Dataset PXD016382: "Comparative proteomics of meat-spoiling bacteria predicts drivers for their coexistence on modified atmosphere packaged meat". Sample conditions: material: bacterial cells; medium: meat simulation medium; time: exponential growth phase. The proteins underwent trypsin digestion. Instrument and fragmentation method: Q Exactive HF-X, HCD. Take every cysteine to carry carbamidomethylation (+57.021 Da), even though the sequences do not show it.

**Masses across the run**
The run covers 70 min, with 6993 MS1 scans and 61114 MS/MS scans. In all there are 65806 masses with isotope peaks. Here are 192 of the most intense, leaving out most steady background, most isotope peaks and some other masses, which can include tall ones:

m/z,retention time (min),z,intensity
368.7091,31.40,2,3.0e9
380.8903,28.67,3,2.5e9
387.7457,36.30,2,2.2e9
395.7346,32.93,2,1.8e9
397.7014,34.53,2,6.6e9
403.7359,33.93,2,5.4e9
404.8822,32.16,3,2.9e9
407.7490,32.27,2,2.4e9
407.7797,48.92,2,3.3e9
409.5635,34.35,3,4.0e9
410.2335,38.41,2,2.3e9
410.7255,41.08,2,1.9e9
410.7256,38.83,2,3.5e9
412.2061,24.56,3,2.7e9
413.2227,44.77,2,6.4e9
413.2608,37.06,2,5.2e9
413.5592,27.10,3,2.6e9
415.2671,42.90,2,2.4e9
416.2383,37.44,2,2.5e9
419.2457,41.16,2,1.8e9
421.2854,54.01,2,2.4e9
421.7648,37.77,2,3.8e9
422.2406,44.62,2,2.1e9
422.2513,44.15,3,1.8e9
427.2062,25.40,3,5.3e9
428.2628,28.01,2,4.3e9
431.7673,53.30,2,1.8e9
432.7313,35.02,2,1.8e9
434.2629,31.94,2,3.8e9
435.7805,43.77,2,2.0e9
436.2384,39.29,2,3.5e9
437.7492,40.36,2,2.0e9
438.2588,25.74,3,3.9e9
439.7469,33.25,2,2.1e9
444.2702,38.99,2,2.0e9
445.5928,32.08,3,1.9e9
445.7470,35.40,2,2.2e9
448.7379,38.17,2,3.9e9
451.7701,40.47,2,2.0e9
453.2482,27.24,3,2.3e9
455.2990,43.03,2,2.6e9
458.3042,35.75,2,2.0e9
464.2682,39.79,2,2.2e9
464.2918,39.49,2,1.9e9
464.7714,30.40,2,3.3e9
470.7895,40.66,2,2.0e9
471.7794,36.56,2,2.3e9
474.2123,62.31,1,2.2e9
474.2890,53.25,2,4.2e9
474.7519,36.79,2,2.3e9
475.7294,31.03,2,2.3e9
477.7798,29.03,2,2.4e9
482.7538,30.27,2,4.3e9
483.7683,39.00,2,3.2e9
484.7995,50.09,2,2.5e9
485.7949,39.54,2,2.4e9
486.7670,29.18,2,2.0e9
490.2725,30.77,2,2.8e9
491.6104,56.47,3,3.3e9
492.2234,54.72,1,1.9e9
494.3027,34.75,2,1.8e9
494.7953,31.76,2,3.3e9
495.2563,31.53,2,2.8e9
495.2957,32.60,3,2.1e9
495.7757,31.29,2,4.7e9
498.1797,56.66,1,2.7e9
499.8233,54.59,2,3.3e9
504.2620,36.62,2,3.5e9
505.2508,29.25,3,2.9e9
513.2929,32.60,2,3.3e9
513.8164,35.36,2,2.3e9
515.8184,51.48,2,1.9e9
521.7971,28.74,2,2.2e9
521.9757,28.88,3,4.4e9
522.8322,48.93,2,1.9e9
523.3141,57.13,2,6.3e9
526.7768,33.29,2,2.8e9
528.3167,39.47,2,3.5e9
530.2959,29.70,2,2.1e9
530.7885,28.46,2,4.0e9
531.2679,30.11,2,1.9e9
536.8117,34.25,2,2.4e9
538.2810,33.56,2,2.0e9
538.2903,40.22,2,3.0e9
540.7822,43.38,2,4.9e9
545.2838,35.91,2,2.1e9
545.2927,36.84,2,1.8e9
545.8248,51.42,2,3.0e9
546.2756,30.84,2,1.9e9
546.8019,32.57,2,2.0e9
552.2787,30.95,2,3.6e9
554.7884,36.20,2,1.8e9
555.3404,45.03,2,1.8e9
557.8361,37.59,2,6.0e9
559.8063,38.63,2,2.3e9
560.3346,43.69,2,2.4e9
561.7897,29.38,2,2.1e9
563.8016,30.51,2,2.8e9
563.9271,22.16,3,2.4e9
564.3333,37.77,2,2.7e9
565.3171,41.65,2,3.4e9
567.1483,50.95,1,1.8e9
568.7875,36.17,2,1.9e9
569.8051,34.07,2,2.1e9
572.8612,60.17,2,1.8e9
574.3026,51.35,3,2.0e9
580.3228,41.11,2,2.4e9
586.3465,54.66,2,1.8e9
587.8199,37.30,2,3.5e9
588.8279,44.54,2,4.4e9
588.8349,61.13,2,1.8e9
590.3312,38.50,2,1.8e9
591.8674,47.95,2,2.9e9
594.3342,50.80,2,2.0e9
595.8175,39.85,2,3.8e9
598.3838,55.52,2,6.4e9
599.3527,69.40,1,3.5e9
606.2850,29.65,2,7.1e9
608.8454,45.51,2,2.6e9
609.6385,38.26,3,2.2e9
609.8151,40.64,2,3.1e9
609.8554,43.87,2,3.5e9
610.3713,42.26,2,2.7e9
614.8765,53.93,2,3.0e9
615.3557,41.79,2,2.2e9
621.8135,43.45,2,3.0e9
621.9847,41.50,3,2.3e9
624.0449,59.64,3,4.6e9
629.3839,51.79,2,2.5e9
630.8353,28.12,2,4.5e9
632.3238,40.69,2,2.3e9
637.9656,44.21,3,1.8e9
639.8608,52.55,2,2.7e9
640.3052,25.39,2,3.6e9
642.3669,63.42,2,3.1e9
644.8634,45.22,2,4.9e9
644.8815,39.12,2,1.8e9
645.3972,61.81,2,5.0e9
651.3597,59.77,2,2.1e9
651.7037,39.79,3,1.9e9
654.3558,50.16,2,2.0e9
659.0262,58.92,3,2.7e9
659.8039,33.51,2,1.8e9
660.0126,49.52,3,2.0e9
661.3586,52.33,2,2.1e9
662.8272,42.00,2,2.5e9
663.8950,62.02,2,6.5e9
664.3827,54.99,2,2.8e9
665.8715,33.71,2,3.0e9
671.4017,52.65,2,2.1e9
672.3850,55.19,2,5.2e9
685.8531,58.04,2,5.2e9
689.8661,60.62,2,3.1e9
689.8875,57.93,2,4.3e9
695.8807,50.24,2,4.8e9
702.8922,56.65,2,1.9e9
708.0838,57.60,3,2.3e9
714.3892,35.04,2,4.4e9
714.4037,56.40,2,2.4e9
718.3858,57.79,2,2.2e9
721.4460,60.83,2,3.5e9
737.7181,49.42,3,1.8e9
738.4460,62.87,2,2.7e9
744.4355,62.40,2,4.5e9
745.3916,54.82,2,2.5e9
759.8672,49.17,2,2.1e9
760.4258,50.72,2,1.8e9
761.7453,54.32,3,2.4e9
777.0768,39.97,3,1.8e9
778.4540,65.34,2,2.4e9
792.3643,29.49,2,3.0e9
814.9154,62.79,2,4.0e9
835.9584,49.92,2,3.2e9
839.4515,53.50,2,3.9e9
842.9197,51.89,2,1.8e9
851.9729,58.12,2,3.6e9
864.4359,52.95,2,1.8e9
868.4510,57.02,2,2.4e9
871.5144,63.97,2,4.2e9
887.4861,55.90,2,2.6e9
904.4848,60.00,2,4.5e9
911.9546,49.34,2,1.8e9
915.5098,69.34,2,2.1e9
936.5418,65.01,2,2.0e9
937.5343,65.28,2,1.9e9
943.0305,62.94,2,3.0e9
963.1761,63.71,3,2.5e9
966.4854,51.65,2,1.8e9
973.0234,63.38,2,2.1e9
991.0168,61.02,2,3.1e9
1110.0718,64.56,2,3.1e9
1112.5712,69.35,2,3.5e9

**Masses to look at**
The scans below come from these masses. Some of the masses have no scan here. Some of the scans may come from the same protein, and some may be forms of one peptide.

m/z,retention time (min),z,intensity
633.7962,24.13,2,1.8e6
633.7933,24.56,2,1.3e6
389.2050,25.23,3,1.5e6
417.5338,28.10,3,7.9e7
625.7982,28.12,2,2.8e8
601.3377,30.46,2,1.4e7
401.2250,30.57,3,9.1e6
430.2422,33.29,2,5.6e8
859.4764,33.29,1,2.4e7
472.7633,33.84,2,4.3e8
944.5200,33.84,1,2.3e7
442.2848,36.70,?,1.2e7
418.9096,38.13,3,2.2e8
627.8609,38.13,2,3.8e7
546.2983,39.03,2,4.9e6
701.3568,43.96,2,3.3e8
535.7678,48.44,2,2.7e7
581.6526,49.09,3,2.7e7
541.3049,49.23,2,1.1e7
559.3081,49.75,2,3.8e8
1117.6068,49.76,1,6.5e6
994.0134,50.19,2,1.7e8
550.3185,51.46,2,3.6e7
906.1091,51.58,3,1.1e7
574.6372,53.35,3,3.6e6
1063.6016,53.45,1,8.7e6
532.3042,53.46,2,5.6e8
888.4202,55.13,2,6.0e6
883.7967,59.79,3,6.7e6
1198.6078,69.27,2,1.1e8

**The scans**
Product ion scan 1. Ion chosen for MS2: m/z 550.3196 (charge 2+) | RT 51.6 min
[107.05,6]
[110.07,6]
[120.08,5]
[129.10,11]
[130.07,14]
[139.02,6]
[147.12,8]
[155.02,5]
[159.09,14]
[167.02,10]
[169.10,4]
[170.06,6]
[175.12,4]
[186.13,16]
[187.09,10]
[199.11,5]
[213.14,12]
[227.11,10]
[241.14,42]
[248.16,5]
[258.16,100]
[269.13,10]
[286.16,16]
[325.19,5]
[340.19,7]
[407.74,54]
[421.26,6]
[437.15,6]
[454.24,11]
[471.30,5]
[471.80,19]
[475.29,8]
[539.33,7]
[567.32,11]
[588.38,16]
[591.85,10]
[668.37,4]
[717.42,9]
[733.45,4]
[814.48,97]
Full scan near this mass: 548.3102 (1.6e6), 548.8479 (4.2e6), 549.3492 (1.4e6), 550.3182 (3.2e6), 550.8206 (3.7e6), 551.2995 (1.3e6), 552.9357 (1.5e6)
Suggested sequence: WVPELNLTK
Confidence in the match: high
Protein: Uncharacterized protein (CKN69_01125, A0A7Z8G6S8)
Peak annotations:
y1+ 147.12
y2+ 248.16
y4+ 475.29
y5+ 588.38
y6+ 717.42
y7+ 814.48
y7++ 407.74
b2+ 286.16
y1-H2O+ 129.10
a2+ 258.16
int. PE-CO 199.11
int. PE 227.11
int. PEL 340.19
int. PELN 454.24
int. PELNL 567.32
int. PELNLT 668.37
immonium W 159.09

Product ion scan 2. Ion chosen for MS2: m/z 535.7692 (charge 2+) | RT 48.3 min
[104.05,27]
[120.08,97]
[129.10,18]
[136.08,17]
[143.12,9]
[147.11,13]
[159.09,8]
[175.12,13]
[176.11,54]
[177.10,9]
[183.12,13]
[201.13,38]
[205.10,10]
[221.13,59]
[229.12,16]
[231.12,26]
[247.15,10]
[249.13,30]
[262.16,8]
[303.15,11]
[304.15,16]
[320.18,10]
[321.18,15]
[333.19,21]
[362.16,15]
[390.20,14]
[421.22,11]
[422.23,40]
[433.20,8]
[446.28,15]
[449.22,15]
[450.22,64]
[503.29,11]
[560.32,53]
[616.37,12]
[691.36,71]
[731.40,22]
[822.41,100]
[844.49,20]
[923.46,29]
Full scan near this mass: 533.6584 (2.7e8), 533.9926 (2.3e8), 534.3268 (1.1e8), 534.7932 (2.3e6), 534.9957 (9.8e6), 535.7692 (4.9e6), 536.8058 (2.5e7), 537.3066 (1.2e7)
Suggested sequence: FTMMNLASR
Confidence in the match: high
Protein: Uncharacterized protein (CKN69_01125, A0A7Z8G6S8)
Peak annotations:
y1+ 175.12
y2+ 262.16
y3+ 333.19
y4+ 446.28
y5+ 560.32
y6+ 691.36
y7+ 822.41
y8+ 923.46
b2+ 249.13
b2-H2O+ 231.12
b3-H2O+ 362.16
a2+ 221.13
immonium M 104.05
immonium F 120.08

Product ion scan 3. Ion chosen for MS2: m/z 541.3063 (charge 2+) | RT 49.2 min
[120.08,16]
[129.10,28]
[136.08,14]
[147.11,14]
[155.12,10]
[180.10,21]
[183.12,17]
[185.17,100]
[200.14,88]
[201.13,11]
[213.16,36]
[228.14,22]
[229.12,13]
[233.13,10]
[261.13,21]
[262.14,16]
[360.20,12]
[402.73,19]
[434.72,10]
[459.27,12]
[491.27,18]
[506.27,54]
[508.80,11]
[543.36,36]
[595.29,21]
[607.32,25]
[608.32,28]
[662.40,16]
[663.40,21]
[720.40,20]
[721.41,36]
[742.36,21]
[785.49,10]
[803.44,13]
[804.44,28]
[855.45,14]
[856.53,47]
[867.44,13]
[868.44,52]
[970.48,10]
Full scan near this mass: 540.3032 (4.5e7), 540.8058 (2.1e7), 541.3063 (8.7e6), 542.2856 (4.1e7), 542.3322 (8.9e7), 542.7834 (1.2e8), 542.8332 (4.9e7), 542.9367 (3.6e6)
Suggested sequence: VLM[Oxidation]ITPFDK selected as M+2
Confidence in the match: high
Protein: Ribosome-recycling factor (frr, A0A2R8A0F8)
Peak annotations:
y1+ 147.11
y2+ 262.14
y4+ 506.27
y5+ 607.32
y6+ 720.40
y7+ 867.44
b2+ 213.16
b3+ 360.20
y1-H2O+ 129.10
y7-CH4SO+ 803.44
a2+ 185.17
int. ITPF 459.27
immonium F 120.08
y5+ iso1 608.32
y6+ iso1 721.41
y7-CH4SO+ iso1 804.44
y7+ iso1 868.44

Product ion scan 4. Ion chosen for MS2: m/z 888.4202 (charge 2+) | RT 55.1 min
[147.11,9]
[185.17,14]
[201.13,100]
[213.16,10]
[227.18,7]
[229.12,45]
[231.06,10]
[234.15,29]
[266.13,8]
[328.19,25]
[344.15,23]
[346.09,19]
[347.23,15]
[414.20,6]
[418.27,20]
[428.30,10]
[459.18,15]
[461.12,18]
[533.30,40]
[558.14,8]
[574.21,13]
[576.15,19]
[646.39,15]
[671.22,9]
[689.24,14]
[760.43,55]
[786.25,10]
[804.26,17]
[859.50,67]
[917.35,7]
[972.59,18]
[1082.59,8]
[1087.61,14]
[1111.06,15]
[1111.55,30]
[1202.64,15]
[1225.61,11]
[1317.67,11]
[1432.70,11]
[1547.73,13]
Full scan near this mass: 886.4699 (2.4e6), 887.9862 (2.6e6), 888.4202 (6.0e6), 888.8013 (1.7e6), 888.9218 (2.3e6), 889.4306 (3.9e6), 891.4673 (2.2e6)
Suggested sequence: DLDDDDDIVNIDALSK
Confidence in the match: fairly high
Protein: DNA-directed RNA polymerase subunit beta (rpoB, A0A5F0MW99)
Peak annotations:
y1+ 147.11
y2+ 234.15
y3+ 347.23
y4+ 418.27
y5+ 533.30
y6+ 646.39
y7+ 760.43
y8+ 859.50
y9+ 972.59
y10+ 1087.61
y11+ 1202.64
y12+ 1317.67
y13+ 1432.70
y14+ 1547.73
b2+ 229.12
b3+ 344.15
b4+ 459.18
b5+ 574.21
b6+ 689.24
b7+ 804.26
b8+ 917.35
b6-H2O+ 671.22
b7-H2O+ 786.25
a2+ 201.13
int. IV-CO 185.17
int. IV 213.16
int. DD 231.06
int. DIV 328.19
int. DDD 346.09
int. NIDA 414.20
int. DDDD 461.12

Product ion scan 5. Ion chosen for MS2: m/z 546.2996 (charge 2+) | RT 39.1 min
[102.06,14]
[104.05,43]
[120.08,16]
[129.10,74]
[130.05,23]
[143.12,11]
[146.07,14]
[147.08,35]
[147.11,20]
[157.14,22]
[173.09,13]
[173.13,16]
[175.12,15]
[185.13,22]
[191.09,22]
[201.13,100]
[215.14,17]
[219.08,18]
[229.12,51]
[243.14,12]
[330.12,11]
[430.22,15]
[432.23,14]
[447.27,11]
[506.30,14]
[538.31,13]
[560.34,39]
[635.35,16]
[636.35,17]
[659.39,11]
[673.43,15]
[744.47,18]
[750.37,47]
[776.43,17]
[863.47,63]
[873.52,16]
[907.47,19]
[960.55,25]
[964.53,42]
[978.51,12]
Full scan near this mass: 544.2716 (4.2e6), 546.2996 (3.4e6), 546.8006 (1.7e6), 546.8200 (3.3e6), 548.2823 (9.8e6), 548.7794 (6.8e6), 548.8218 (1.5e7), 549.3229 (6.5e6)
Suggested sequence: MSEAILQATK
Confidence in the match: high
Protein: Ribosome-recycling factor (frr, A0A2R8A0F8)
Peak annotations:
y1+ 147.11
y4+ 447.27
y6+ 673.43
y7+ 744.47
y8+ 873.52
y9+ 960.55
b2+ 219.08
y1-H2O+ 129.10
b3-H2O+ 330.12
a2+ 191.09
immonium E 102.06
immonium M 104.05

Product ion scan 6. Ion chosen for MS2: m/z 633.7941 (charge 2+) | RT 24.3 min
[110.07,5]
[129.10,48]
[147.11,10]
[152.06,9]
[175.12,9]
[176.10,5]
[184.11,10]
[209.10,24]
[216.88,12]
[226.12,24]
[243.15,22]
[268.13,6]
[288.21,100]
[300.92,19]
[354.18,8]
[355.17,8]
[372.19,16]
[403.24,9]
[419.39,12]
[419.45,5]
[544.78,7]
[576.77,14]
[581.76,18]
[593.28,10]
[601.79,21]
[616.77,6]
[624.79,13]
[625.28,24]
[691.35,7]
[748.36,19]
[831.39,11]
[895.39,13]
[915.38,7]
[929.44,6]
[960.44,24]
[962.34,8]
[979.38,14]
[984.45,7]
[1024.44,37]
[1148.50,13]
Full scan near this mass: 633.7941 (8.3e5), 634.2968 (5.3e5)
Suggested sequence: NKEM[Oxidation]TEDDLR
Confidence in the match: high
Protein: Ribosome-recycling factor (frr, A0A2R8A0F8)
Peak annotations:
y1+ 175.12
y2+ 288.21
y3+ 403.24
y6+ 748.36
y7+ 895.39
y8+ 1024.44
y9++ 576.77
b2+ 243.15
b3+ 372.19
b8+ 979.38
y7-CH4SO+ 831.39
y8-CH4SO+ 960.44
b2-NH3+ 226.12
b3-H2O+ 354.18
b3-NH3+ 355.17
b8-CH4SO+ 915.38
b8-NH3+ 962.34
p-CH4SO++ 601.79
p-H2O++ 624.79
p-NH3++ 625.28

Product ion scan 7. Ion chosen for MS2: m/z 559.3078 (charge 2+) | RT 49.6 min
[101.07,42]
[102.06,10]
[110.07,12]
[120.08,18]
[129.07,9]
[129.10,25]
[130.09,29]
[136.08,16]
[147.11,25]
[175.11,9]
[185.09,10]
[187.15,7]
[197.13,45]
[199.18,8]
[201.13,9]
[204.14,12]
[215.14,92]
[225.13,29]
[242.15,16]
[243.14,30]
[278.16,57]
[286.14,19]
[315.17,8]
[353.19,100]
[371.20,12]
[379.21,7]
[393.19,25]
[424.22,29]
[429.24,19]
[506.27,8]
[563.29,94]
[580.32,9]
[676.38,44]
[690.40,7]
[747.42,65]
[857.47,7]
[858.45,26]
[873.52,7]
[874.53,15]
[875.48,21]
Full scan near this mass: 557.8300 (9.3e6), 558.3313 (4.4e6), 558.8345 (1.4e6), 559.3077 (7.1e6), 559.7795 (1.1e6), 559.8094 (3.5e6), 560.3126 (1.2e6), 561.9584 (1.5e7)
Suggested sequence: ELQALGLDMK
Confidence in the match: high
Protein: DNA-directed RNA polymerase subunit beta (rpoB, A0A5F0MW99)
Peak annotations:
y1+ 147.11
y2+ 278.16
y3+ 393.19
y4+ 506.27
y5+ 563.29
y6+ 676.38
y7+ 747.42
y8+ 875.48
b2+ 243.14
b3+ 371.20
y1-H2O+ 129.10
y1-NH3+ 130.09
y8-H2O+ 857.47
y8-NH3+ 858.45
y8-H2O++ 429.24
b2-H2O+ 225.13
b3-H2O+ 353.19
b4-H2O+ 424.22
a1+ 102.06
a2+ 215.14
int. LQ 242.15
int. GLD 286.14
immonium Q 101.07

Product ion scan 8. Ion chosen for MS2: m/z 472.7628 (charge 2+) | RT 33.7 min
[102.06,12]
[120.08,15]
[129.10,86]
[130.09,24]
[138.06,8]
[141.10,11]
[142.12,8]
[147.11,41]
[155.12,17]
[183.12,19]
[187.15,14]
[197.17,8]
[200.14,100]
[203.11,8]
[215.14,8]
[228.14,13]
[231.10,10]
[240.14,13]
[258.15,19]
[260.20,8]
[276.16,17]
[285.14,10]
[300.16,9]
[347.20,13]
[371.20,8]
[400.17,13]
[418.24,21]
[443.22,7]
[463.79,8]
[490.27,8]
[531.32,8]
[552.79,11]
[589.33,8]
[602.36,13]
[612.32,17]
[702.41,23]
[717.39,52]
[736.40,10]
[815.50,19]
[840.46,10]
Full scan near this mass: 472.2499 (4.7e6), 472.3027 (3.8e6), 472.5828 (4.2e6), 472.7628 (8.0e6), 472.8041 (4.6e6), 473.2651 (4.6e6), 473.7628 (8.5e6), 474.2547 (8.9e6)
Suggested sequence: NIDAIAAEK
Confidence in the match: high
Protein: Ribosome-recycling factor (frr, A0A2R8A0F8)
Peak annotations:
y1+ 147.11
y2+ 276.16
y3+ 347.20
y4+ 418.24
y5+ 531.32
y6+ 602.36
y7+ 717.39
b2+ 228.14
y1-H2O+ 129.10
y1-NH3+ 130.09
y2-H2O+ 258.15
a2+ 200.14
int. IDA 300.16
int. DAIA 371.20
immonium E 102.06

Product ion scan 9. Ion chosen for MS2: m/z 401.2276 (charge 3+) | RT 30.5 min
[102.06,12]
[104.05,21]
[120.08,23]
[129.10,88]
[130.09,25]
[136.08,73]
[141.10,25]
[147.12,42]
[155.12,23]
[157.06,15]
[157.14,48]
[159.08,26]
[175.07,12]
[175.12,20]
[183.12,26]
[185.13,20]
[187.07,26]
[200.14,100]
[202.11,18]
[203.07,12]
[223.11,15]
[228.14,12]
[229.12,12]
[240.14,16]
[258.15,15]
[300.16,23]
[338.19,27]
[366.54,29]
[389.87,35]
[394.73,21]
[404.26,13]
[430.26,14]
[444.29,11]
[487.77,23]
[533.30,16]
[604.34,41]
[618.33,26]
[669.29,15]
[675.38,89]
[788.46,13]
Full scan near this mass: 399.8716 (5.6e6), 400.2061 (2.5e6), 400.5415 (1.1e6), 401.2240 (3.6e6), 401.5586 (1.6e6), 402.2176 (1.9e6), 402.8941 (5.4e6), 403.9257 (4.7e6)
Relative to scan 8, the neutral mass is about 257.15 Da heavier. Recurring here: scan 8's b2+ and y1+. Moved by the same mass: that scan's y2+ to 533.30 (y4+ here), y3+ to 604.34 (y5+ here), y4+ to 675.38 (y6+ here), y5+ to 788.46 (y7+ here).
Suggested sequence: NIDAIAAEKEK
Confidence in the match: fairly high
Protein: Ribosome-recycling factor (frr, A0A2R8A0F8)
Peak annotations:
y1+ 147.12
y3+ 404.26
y4+ 533.30
y5+ 604.34
y6+ 675.38
y6++ 338.19
y7+ 788.46
y7++ 394.73
y8++ 430.26
y9++ 487.77
b2+ 228.14
y1-H2O+ 129.10
y1-NH3+ 130.09
y2-H2O+ 258.15
a2+ 200.14
int. IDA 300.16
immonium E 102.06

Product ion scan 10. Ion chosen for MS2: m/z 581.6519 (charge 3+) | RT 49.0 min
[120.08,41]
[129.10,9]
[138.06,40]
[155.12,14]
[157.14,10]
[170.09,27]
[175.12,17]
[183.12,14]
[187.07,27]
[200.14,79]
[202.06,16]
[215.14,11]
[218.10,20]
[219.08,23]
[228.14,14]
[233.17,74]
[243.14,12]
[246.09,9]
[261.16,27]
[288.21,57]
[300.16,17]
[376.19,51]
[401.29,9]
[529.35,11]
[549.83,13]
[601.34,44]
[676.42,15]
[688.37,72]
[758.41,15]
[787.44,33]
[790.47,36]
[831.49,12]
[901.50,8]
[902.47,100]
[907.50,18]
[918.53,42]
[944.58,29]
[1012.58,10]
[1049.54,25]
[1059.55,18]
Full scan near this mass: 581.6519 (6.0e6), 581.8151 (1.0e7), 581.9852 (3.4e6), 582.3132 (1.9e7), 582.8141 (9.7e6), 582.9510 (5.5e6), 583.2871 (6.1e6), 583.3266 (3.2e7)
Suggested sequence: NIDAIAAEKEKEILEG
Confidence in the match: low
Protein: Ribosome-recycling factor (frr, A0A2R8A0F8), if the peptide is right
Peak annotations:
y14++ 758.41
b2+ 228.14
y2-H2O+ 187.07
y3-H2O+ 300.16
a2+ 200.14

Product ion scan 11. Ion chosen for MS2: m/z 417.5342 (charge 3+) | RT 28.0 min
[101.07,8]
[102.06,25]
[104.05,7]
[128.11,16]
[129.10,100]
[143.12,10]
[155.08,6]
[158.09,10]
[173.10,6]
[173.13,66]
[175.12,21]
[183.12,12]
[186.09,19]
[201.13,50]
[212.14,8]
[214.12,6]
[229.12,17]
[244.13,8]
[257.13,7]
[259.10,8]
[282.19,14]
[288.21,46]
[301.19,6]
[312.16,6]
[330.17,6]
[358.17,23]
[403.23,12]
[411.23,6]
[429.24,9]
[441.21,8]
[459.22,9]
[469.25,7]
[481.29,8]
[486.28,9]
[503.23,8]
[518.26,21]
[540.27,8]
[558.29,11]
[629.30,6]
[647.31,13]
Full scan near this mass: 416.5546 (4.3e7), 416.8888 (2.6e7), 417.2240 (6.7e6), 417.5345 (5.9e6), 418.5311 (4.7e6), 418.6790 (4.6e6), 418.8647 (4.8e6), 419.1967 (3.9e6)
Relative to scan 6, the neutral mass is about 15.99 Da lighter. Shared peaks include scan 6's y1+, y2+ and y3+.
Suggested sequence: NKEMTEDDLR
Confidence in the match: high
Protein: Ribosome-recycling factor (frr, A0A2R8A0F8)
Peak annotations:
y1+ 175.12
y2+ 288.21
y3+ 403.23
y4+ 518.26
y5+ 647.31
b4+ 503.23
y1-NH3+ 158.09
y5-H2O+ 629.30
immonium E 102.06
immonium M 104.05

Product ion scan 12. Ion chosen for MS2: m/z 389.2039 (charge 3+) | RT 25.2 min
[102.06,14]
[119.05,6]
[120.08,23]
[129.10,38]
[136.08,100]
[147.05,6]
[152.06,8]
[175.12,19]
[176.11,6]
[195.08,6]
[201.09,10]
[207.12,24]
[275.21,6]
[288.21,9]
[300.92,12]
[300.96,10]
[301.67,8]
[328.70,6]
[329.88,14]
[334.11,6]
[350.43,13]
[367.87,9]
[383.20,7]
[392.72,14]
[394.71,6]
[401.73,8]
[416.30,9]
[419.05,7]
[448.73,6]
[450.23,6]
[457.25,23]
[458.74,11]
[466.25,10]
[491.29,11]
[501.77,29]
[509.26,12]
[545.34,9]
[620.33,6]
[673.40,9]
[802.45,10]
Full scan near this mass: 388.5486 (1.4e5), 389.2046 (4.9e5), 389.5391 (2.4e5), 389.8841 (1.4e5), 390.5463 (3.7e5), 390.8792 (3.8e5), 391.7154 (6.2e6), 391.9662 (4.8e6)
Suggested sequence: YAEEQEKIR
Confidence in the match: high
Protein: DNA-directed RNA polymerase subunit beta (rpoB, A0A5F0MW99)
Peak annotations:
y1+ 175.12
y2+ 288.21
y3+ 416.30
y4+ 545.34
y5+ 673.40
y6+ 802.45
y6++ 401.73
y7++ 466.25
y8++ 501.77
y5-NH3++ 328.70
y6-H2O++ 392.72
y7-H2O++ 457.25
a2+ 207.12
p-H2O+++ 383.20
int. AE 201.09
immonium E 102.06
immonium Y 136.08

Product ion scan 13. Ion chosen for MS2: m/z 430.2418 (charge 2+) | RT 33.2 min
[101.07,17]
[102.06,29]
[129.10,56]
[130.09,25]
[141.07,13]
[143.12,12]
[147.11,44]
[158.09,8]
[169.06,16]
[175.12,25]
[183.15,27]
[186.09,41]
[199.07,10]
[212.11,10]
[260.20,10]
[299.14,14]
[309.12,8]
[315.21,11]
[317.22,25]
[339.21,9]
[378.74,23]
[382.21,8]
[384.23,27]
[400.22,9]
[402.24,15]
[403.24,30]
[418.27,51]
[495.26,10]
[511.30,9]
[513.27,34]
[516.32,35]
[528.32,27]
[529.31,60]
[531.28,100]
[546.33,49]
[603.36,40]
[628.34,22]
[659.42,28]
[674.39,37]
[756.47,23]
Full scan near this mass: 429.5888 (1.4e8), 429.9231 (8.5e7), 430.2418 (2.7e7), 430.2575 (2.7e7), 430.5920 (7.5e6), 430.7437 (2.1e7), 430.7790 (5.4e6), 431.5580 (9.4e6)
Suggested sequence: ANASILDR
Confidence in the match: high
Protein: Ribosome-recycling factor (frr, A0A2R8A0F8)
Peak annotations:
y1+ 175.12
y3+ 403.24
y4+ 516.32
y5+ 603.36
y6+ 674.39
b2+ 186.09
b2-NH3+ 169.06
a2+ 158.09
Looks chimeric with: KSVSEPLQTGLK (3+, m/z 429.59): y1+ 147.11, y2+ 260.20, b3+ 315.21, y3+ 317.22, b4+ 402.24, y4+ 418.27, b5+ 531.28, y5+ 546.33, b6+ 628.34, y6+ 659.42, y7+ 756.47

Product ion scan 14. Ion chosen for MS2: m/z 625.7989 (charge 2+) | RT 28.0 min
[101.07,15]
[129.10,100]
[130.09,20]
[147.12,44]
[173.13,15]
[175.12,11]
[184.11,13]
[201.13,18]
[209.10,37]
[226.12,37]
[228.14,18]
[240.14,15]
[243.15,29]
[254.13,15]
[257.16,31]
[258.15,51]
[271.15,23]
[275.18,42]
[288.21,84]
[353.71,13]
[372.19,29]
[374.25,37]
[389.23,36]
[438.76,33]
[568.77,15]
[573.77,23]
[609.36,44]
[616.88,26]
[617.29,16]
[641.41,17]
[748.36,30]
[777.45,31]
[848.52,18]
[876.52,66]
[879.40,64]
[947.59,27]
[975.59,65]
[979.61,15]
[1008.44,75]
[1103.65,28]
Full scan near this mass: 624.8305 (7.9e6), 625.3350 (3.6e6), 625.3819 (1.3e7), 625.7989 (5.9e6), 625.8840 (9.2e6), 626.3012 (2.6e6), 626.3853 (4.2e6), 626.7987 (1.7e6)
Compared with scan 6, this peptide measures about 15.99 Da lighter. Recurring here: scan 6's b2+, b3+, y1+, y2+ and y6+. Shifted by that mass, divided by the ion's charge: scan 6's y7+ to 879.40, y8+ to 1008.44, y9++ to 568.77.
Suggested sequence: NKEMTEDDLR
Confidence in the match: high
Protein: Ribosome-recycling factor (frr, A0A2R8A0F8)
Peak annotations:
y1+ 175.12
y2+ 288.21
y6+ 748.36
y7+ 879.40
y8+ 1008.44
y9++ 568.77
b2+ 243.15
b3+ 372.19
b2-NH3+ 226.12
p-NH3++ 617.29
Looks chimeric with: NRPIQPAVVQK (2+, m/z 625.38): y1+ 147.12, b2+ 271.15, y2+ 275.18, y3+ 374.25, b5+ 609.36, y6+ 641.41, b7+ 777.45, b8+ 876.52, b9+ 975.59, y9+ 979.61, b10+ 1103.65

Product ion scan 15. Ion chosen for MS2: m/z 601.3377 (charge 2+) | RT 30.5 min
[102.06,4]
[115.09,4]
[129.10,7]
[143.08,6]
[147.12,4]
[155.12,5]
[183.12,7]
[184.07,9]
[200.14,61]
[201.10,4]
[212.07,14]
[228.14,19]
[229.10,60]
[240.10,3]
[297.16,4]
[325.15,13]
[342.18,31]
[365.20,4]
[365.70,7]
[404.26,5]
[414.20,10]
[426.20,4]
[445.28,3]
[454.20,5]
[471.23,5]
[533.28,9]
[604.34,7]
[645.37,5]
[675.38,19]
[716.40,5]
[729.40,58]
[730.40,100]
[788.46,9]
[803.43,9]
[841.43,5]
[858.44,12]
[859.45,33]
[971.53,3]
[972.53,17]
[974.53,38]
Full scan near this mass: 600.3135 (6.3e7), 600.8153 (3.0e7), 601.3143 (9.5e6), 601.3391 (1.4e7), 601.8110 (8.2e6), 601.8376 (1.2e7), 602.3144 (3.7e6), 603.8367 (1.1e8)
The same neutral mass as scan 9, in a different charge state and at about the same time. Recurring here: that scan's b2+, y1+, y3+, y5+, y6+ and y7+.
Suggested sequence: NIDAIAAEKEK
Confidence in the match: fairly high
Protein: Ribosome-recycling factor (frr, A0A2R8A0F8)
Peak annotations:
y1+ 147.12
y3+ 404.26
y5+ 604.34
y6+ 675.38
y7+ 788.46
y9+ 974.53
b2+ 228.14
b4+ 414.20
y1-H2O+ 129.10
b3-H2O+ 325.15
a2+ 200.14
immonium E 102.06
Looks chimeric with: NNLEPVSSSPR (2+, m/z 600.31): b2+ 229.10, b3+ 342.18, b4+ 471.23, y5+ 533.28, y7+ 729.40, y8+ 858.44, y9+ 971.53

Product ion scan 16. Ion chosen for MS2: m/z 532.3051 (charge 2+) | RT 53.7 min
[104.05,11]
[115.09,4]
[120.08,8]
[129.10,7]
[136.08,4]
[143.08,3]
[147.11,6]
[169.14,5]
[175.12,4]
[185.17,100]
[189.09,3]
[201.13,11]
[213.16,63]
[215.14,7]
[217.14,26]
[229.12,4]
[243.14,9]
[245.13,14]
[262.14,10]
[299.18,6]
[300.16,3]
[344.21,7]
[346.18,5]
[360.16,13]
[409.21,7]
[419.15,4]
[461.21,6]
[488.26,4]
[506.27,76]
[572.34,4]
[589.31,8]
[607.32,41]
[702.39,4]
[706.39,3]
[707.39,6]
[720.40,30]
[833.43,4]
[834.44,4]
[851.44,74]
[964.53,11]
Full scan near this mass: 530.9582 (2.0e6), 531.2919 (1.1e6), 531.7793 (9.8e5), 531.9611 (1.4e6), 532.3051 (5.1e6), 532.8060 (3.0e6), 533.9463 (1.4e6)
Suggested sequence: VLMITPFDK
Confidence in the match: high
Protein: Ribosome-recycling factor (frr, A0A2R8A0F8)
Peak annotations:
y1+ 147.11
y2+ 262.14
y3+ 409.21
y4+ 506.27
y5+ 607.32
y6+ 720.40
y7+ 851.44
y8+ 964.53
b2+ 213.16
b3+ 344.21
y1-H2O+ 129.10
y4-H2O+ 488.26
y5-H2O+ 589.31
y6-H2O+ 702.39
y7-H2O+ 833.43
a2+ 185.17
int. IT 215.14
int. LM-CO 217.14
int. LM 245.13
int. MIT 346.18
int. PFD 360.16
int. TPFD 461.21
immonium M 104.05
immonium F 120.08

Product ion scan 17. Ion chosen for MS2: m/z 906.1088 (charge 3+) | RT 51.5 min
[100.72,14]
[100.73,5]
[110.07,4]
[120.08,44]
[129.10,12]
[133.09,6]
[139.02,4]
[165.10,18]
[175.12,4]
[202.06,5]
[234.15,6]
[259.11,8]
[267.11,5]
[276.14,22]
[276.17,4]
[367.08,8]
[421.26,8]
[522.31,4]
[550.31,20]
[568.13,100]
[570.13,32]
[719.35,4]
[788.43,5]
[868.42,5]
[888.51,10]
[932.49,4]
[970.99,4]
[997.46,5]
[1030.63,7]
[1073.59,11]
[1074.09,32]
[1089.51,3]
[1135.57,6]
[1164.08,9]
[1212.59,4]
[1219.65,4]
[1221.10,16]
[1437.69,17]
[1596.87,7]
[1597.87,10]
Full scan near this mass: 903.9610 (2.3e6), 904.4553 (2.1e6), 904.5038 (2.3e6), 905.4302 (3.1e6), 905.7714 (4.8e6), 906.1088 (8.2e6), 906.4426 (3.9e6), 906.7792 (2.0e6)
Suggested sequence: FQNGPTMVEFKPTEIESEEQTFK
Confidence in the match: fairly high
Protein: Uncharacterized protein (CKN69_01125, A0A7Z8G6S8)
Peak annotations:
y7+ 868.42
y8+ 997.46
y12+ 1437.69
y12++ 719.35
y16++ 970.99
y19++ 1135.57
y20++ 1164.08
y21++ 1221.10
b2+ 276.14
y1-H2O+ 129.10
y2-H2O+ 276.17
y21-NH3++ 1212.59
b2-NH3+ 259.11
immonium F 120.08

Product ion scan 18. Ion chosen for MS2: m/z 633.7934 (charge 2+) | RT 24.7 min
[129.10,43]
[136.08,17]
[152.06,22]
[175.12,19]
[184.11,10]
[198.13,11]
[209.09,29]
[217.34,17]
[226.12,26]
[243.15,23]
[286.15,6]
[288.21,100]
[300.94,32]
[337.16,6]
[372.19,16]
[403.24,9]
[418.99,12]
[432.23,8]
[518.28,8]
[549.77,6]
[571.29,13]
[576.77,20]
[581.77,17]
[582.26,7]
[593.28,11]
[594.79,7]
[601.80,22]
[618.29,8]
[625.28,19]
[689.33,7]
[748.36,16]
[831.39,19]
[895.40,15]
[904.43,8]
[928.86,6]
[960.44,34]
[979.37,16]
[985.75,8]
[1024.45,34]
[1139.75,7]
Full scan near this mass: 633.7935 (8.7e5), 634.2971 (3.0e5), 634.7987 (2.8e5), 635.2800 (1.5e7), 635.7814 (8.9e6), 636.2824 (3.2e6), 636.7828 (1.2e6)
The same precursor as scan 6 and at about the same time. The peaks in common include scan 6's b8+, y1+, y2+, y3+, y6+, y7+, y8+ and y9++.
Suggested sequence: NKEM[Oxidation]TEDDLR
Confidence in the match: high
Protein: Ribosome-recycling factor (frr, A0A2R8A0F8)
Peak annotations:
y1+ 175.12
y2+ 288.21
y3+ 403.24
y6+ 748.36
y7+ 895.40
y8+ 1024.45
y9++ 576.77
b2+ 243.15
b3+ 372.19
b8+ 979.37
y8-CH4SO+ 960.44
b2-NH3+ 226.12
p-CH4SO++ 601.80
p-NH3++ 625.28

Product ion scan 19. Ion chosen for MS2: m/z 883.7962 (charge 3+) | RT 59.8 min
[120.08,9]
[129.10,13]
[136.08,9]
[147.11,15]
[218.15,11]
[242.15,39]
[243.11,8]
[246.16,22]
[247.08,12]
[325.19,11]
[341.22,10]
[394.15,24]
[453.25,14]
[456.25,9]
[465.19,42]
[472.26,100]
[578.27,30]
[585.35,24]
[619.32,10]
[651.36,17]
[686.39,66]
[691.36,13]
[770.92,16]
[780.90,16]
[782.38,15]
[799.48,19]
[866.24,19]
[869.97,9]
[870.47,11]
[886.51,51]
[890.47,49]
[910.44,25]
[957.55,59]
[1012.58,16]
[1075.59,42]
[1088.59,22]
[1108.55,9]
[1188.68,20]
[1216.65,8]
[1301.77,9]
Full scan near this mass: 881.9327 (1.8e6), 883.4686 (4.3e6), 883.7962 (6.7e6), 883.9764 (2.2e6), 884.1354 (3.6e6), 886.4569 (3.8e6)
Suggested sequence: IQVDYYGAPTPLNQMASITIPEAR selected as M+1
Confidence in the match: high
Protein: Ribosome-recycling factor (frr, A0A2R8A0F8)
Peak annotations:
y2+ 246.16
y4+ 472.26
y5+ 585.35
y6+ 686.39
y7+ 799.48
y8+ 886.51
y9+ 957.55
y10+ 1088.59
y11+ 1216.65
y14++ 770.92
y16++ 869.97
b2+ 242.15
b3+ 341.22
b4+ 456.25
b5+ 619.32
b6+ 782.38
b8+ 910.44
b10+ 1108.55
int. NQ 243.11
int. PLN 325.19
int. PLNQ 453.25
immonium Y 136.08
y16++ iso1 870.47

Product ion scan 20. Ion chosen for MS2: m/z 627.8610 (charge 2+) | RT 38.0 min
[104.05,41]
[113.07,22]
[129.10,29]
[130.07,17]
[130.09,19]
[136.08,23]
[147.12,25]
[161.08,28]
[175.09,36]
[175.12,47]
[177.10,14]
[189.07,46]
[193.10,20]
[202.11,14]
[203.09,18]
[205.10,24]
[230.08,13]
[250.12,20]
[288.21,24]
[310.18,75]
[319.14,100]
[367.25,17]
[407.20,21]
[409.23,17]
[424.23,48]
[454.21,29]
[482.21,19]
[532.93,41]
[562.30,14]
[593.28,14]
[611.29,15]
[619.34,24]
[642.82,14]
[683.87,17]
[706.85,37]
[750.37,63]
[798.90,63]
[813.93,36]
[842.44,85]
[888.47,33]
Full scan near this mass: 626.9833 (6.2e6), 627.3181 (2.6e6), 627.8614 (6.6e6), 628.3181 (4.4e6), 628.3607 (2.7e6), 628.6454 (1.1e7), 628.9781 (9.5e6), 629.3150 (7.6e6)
Suggested sequence: IPRPGVPESFR
Confidence in the match: fairly high
Protein: DNA-directed RNA polymerase subunit beta (rpoB, A0A5F0MW99)
Peak annotations:
y1+ 175.12
y3+ 409.23
y8+ 888.47
b3+ 367.25
y10-H2O++ 562.30
p-NH3++ 619.34

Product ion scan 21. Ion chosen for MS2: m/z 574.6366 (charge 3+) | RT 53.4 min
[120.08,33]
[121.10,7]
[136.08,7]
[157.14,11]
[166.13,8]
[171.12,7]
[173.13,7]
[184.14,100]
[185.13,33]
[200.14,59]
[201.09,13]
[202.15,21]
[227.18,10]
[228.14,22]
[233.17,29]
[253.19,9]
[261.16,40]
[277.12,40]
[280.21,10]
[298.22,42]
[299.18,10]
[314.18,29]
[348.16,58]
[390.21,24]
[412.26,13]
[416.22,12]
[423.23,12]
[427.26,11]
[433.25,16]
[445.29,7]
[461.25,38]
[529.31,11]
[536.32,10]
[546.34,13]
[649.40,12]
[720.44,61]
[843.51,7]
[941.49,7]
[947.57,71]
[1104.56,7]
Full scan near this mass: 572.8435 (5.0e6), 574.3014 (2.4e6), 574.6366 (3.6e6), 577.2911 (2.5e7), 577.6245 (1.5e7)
Suggested sequence: no confident match

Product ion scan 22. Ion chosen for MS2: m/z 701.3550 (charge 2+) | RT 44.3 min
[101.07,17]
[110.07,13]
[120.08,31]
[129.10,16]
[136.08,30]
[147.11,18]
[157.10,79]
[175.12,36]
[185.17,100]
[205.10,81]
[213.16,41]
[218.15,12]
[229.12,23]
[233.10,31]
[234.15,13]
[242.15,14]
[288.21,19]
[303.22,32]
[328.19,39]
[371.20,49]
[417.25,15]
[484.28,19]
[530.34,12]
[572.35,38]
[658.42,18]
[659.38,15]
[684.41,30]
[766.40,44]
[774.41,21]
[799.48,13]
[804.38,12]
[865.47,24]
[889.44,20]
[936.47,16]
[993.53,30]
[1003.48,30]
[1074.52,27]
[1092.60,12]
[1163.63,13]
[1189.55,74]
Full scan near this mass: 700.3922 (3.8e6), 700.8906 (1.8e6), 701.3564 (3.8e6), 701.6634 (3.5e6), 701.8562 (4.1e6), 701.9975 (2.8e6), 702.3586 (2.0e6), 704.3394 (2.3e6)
Suggested sequence: VLDANDDEIELR
Confidence in the match: high
Protein: DNA-directed RNA polymerase subunit beta (rpoB, A0A5F0MW99)
Peak annotations:
y1+ 175.12
y2+ 288.21
y3+ 417.25
y4+ 530.34
y5+ 659.38
y6+ 774.41
y7+ 889.44
y8+ 1003.48
y9+ 1074.52
y10+ 1189.55
b2+ 213.16
b3+ 328.19
a2+ 185.17

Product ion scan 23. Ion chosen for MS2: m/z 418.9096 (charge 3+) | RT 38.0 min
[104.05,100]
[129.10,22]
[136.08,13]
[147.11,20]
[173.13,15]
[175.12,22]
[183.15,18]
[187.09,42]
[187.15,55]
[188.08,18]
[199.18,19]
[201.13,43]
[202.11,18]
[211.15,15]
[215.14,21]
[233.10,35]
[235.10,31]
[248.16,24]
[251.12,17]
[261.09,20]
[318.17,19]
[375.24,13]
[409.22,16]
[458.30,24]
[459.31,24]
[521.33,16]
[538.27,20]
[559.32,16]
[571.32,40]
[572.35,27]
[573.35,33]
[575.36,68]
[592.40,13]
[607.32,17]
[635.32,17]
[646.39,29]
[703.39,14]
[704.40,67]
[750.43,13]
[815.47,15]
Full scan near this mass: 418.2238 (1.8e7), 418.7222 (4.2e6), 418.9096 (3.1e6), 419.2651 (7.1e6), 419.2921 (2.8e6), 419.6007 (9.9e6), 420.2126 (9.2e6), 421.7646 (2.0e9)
Suggested sequence: IPRPGVPESFR
Confidence in the match: high
Protein: DNA-directed RNA polymerase subunit beta (rpoB, A0A5F0MW99)
Peak annotations:
y1+ 175.12
y3+ 409.22
y4+ 538.27
y5+ 635.32
y5++ 318.17
y10++ 571.32
b2+ 211.15
b5+ 521.33
a2+ 183.15

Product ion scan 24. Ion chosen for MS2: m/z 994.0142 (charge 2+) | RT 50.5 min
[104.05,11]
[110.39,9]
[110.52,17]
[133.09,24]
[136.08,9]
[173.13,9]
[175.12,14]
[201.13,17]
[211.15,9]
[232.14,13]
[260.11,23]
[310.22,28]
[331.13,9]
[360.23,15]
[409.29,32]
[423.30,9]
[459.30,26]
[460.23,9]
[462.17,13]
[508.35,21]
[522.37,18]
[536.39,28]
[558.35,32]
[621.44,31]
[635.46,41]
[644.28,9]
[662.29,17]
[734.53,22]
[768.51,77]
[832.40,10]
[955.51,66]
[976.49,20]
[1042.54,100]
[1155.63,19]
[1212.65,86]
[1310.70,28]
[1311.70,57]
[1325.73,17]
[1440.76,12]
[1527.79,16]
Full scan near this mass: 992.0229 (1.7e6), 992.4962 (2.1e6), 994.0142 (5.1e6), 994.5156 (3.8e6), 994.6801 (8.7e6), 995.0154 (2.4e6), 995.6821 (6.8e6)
Suggested sequence: SLMQSDIGISPANDGNVIR
Confidence in the match: high
Protein: Ribosome-recycling factor (frr, A0A2R8A0F8)
Peak annotations:
y1+ 175.12
y9+ 955.51
y10+ 1042.54
y11+ 1155.63
y12+ 1212.65
y13+ 1325.73
y14+ 1440.76
y15+ 1527.79
b2+ 201.13
b4+ 460.23
b6+ 662.29
b8+ 832.40
b6-H2O+ 644.28
a2+ 173.13
int. MQ 260.11
int. QSD 331.13
int. MQSD 462.17
immonium M 104.05

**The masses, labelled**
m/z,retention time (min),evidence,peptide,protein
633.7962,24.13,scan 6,NKEM[Oxidation]TEDDLR,frr
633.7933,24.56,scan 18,NKEM[Oxidation]TEDDLR,frr
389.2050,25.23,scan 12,YAEEQEKIR,rpoB
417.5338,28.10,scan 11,NKEMTEDDLR,frr
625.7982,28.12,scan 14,NKEMTEDDLR,frr
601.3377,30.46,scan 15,NIDAIAAEKEK,frr
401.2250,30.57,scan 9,NIDAIAAEKEK,frr
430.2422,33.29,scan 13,ANASILDR,frr
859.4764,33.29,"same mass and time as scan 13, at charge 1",ANASILDR,frr
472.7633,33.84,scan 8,NIDAIAAEK,frr
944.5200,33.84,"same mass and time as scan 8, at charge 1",NIDAIAAEK,frr
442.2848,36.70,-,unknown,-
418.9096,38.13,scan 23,IPRPGVPESFR,rpoB
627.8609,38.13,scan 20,IPRPGVPESFR,rpoB
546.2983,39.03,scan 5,MSEAILQATK,frr
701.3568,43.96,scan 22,VLDANDDEIELR,rpoB
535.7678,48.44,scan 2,FTMMNLASR,Uncharacterized protein (A0A7Z8G6S8)
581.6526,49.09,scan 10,NIDAIAAEKEKEILEG (uncertain),"frr, if the peptide is right"
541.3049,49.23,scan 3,VLM[Oxidation]ITPFDK selected as M+2,frr
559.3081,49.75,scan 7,ELQALGLDMK,rpoB
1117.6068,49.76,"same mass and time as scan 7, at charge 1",ELQALGLDMK,rpoB
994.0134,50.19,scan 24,SLMQSDIGISPANDGNVIR,frr
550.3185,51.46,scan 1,WVPELNLTK,Uncharacterized protein (A0A7Z8G6S8)
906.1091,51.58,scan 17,FQNGPTMVEFKPTEIESEEQTFK,Uncharacterized protein (A0A7Z8G6S8)
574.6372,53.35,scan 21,unknown,-
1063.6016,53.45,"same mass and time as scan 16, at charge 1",VLMITPFDK,frr
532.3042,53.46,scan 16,VLMITPFDK,frr
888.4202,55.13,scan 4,DLDDDDDIVNIDALSK,rpoB
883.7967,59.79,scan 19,IQVDYYGAPTPLNQMASITIPEAR selected as M+1,frr
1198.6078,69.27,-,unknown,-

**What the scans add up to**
- Scans 1, 2 and 17: 3 peptides of Uncharacterized protein (CKN69_01125, A0A7Z8G6S8). These scans cover residues 6-14, 40-62 and 83-91 of its 145 residues.
- Scans 3, 5, 6, 8, 9, 11, 13, 14, 15, 16, 18, 19 and 24: 8 peptides of Ribosome-recycling factor (frr, A0A2R8A0F8). These scans cover residues 1-10, 32-72, 81-99, 145-154 and 170-180 of its 185 residues. Scan 10 may belong here too.
- Scans 4, 7, 12, 20, 22 and 23: 5 peptides of DNA-directed RNA polymerase subunit beta (rpoB, A0A5F0MW99). These scans cover residues 1118-1128 and 1133-1179 of its 1194 residues.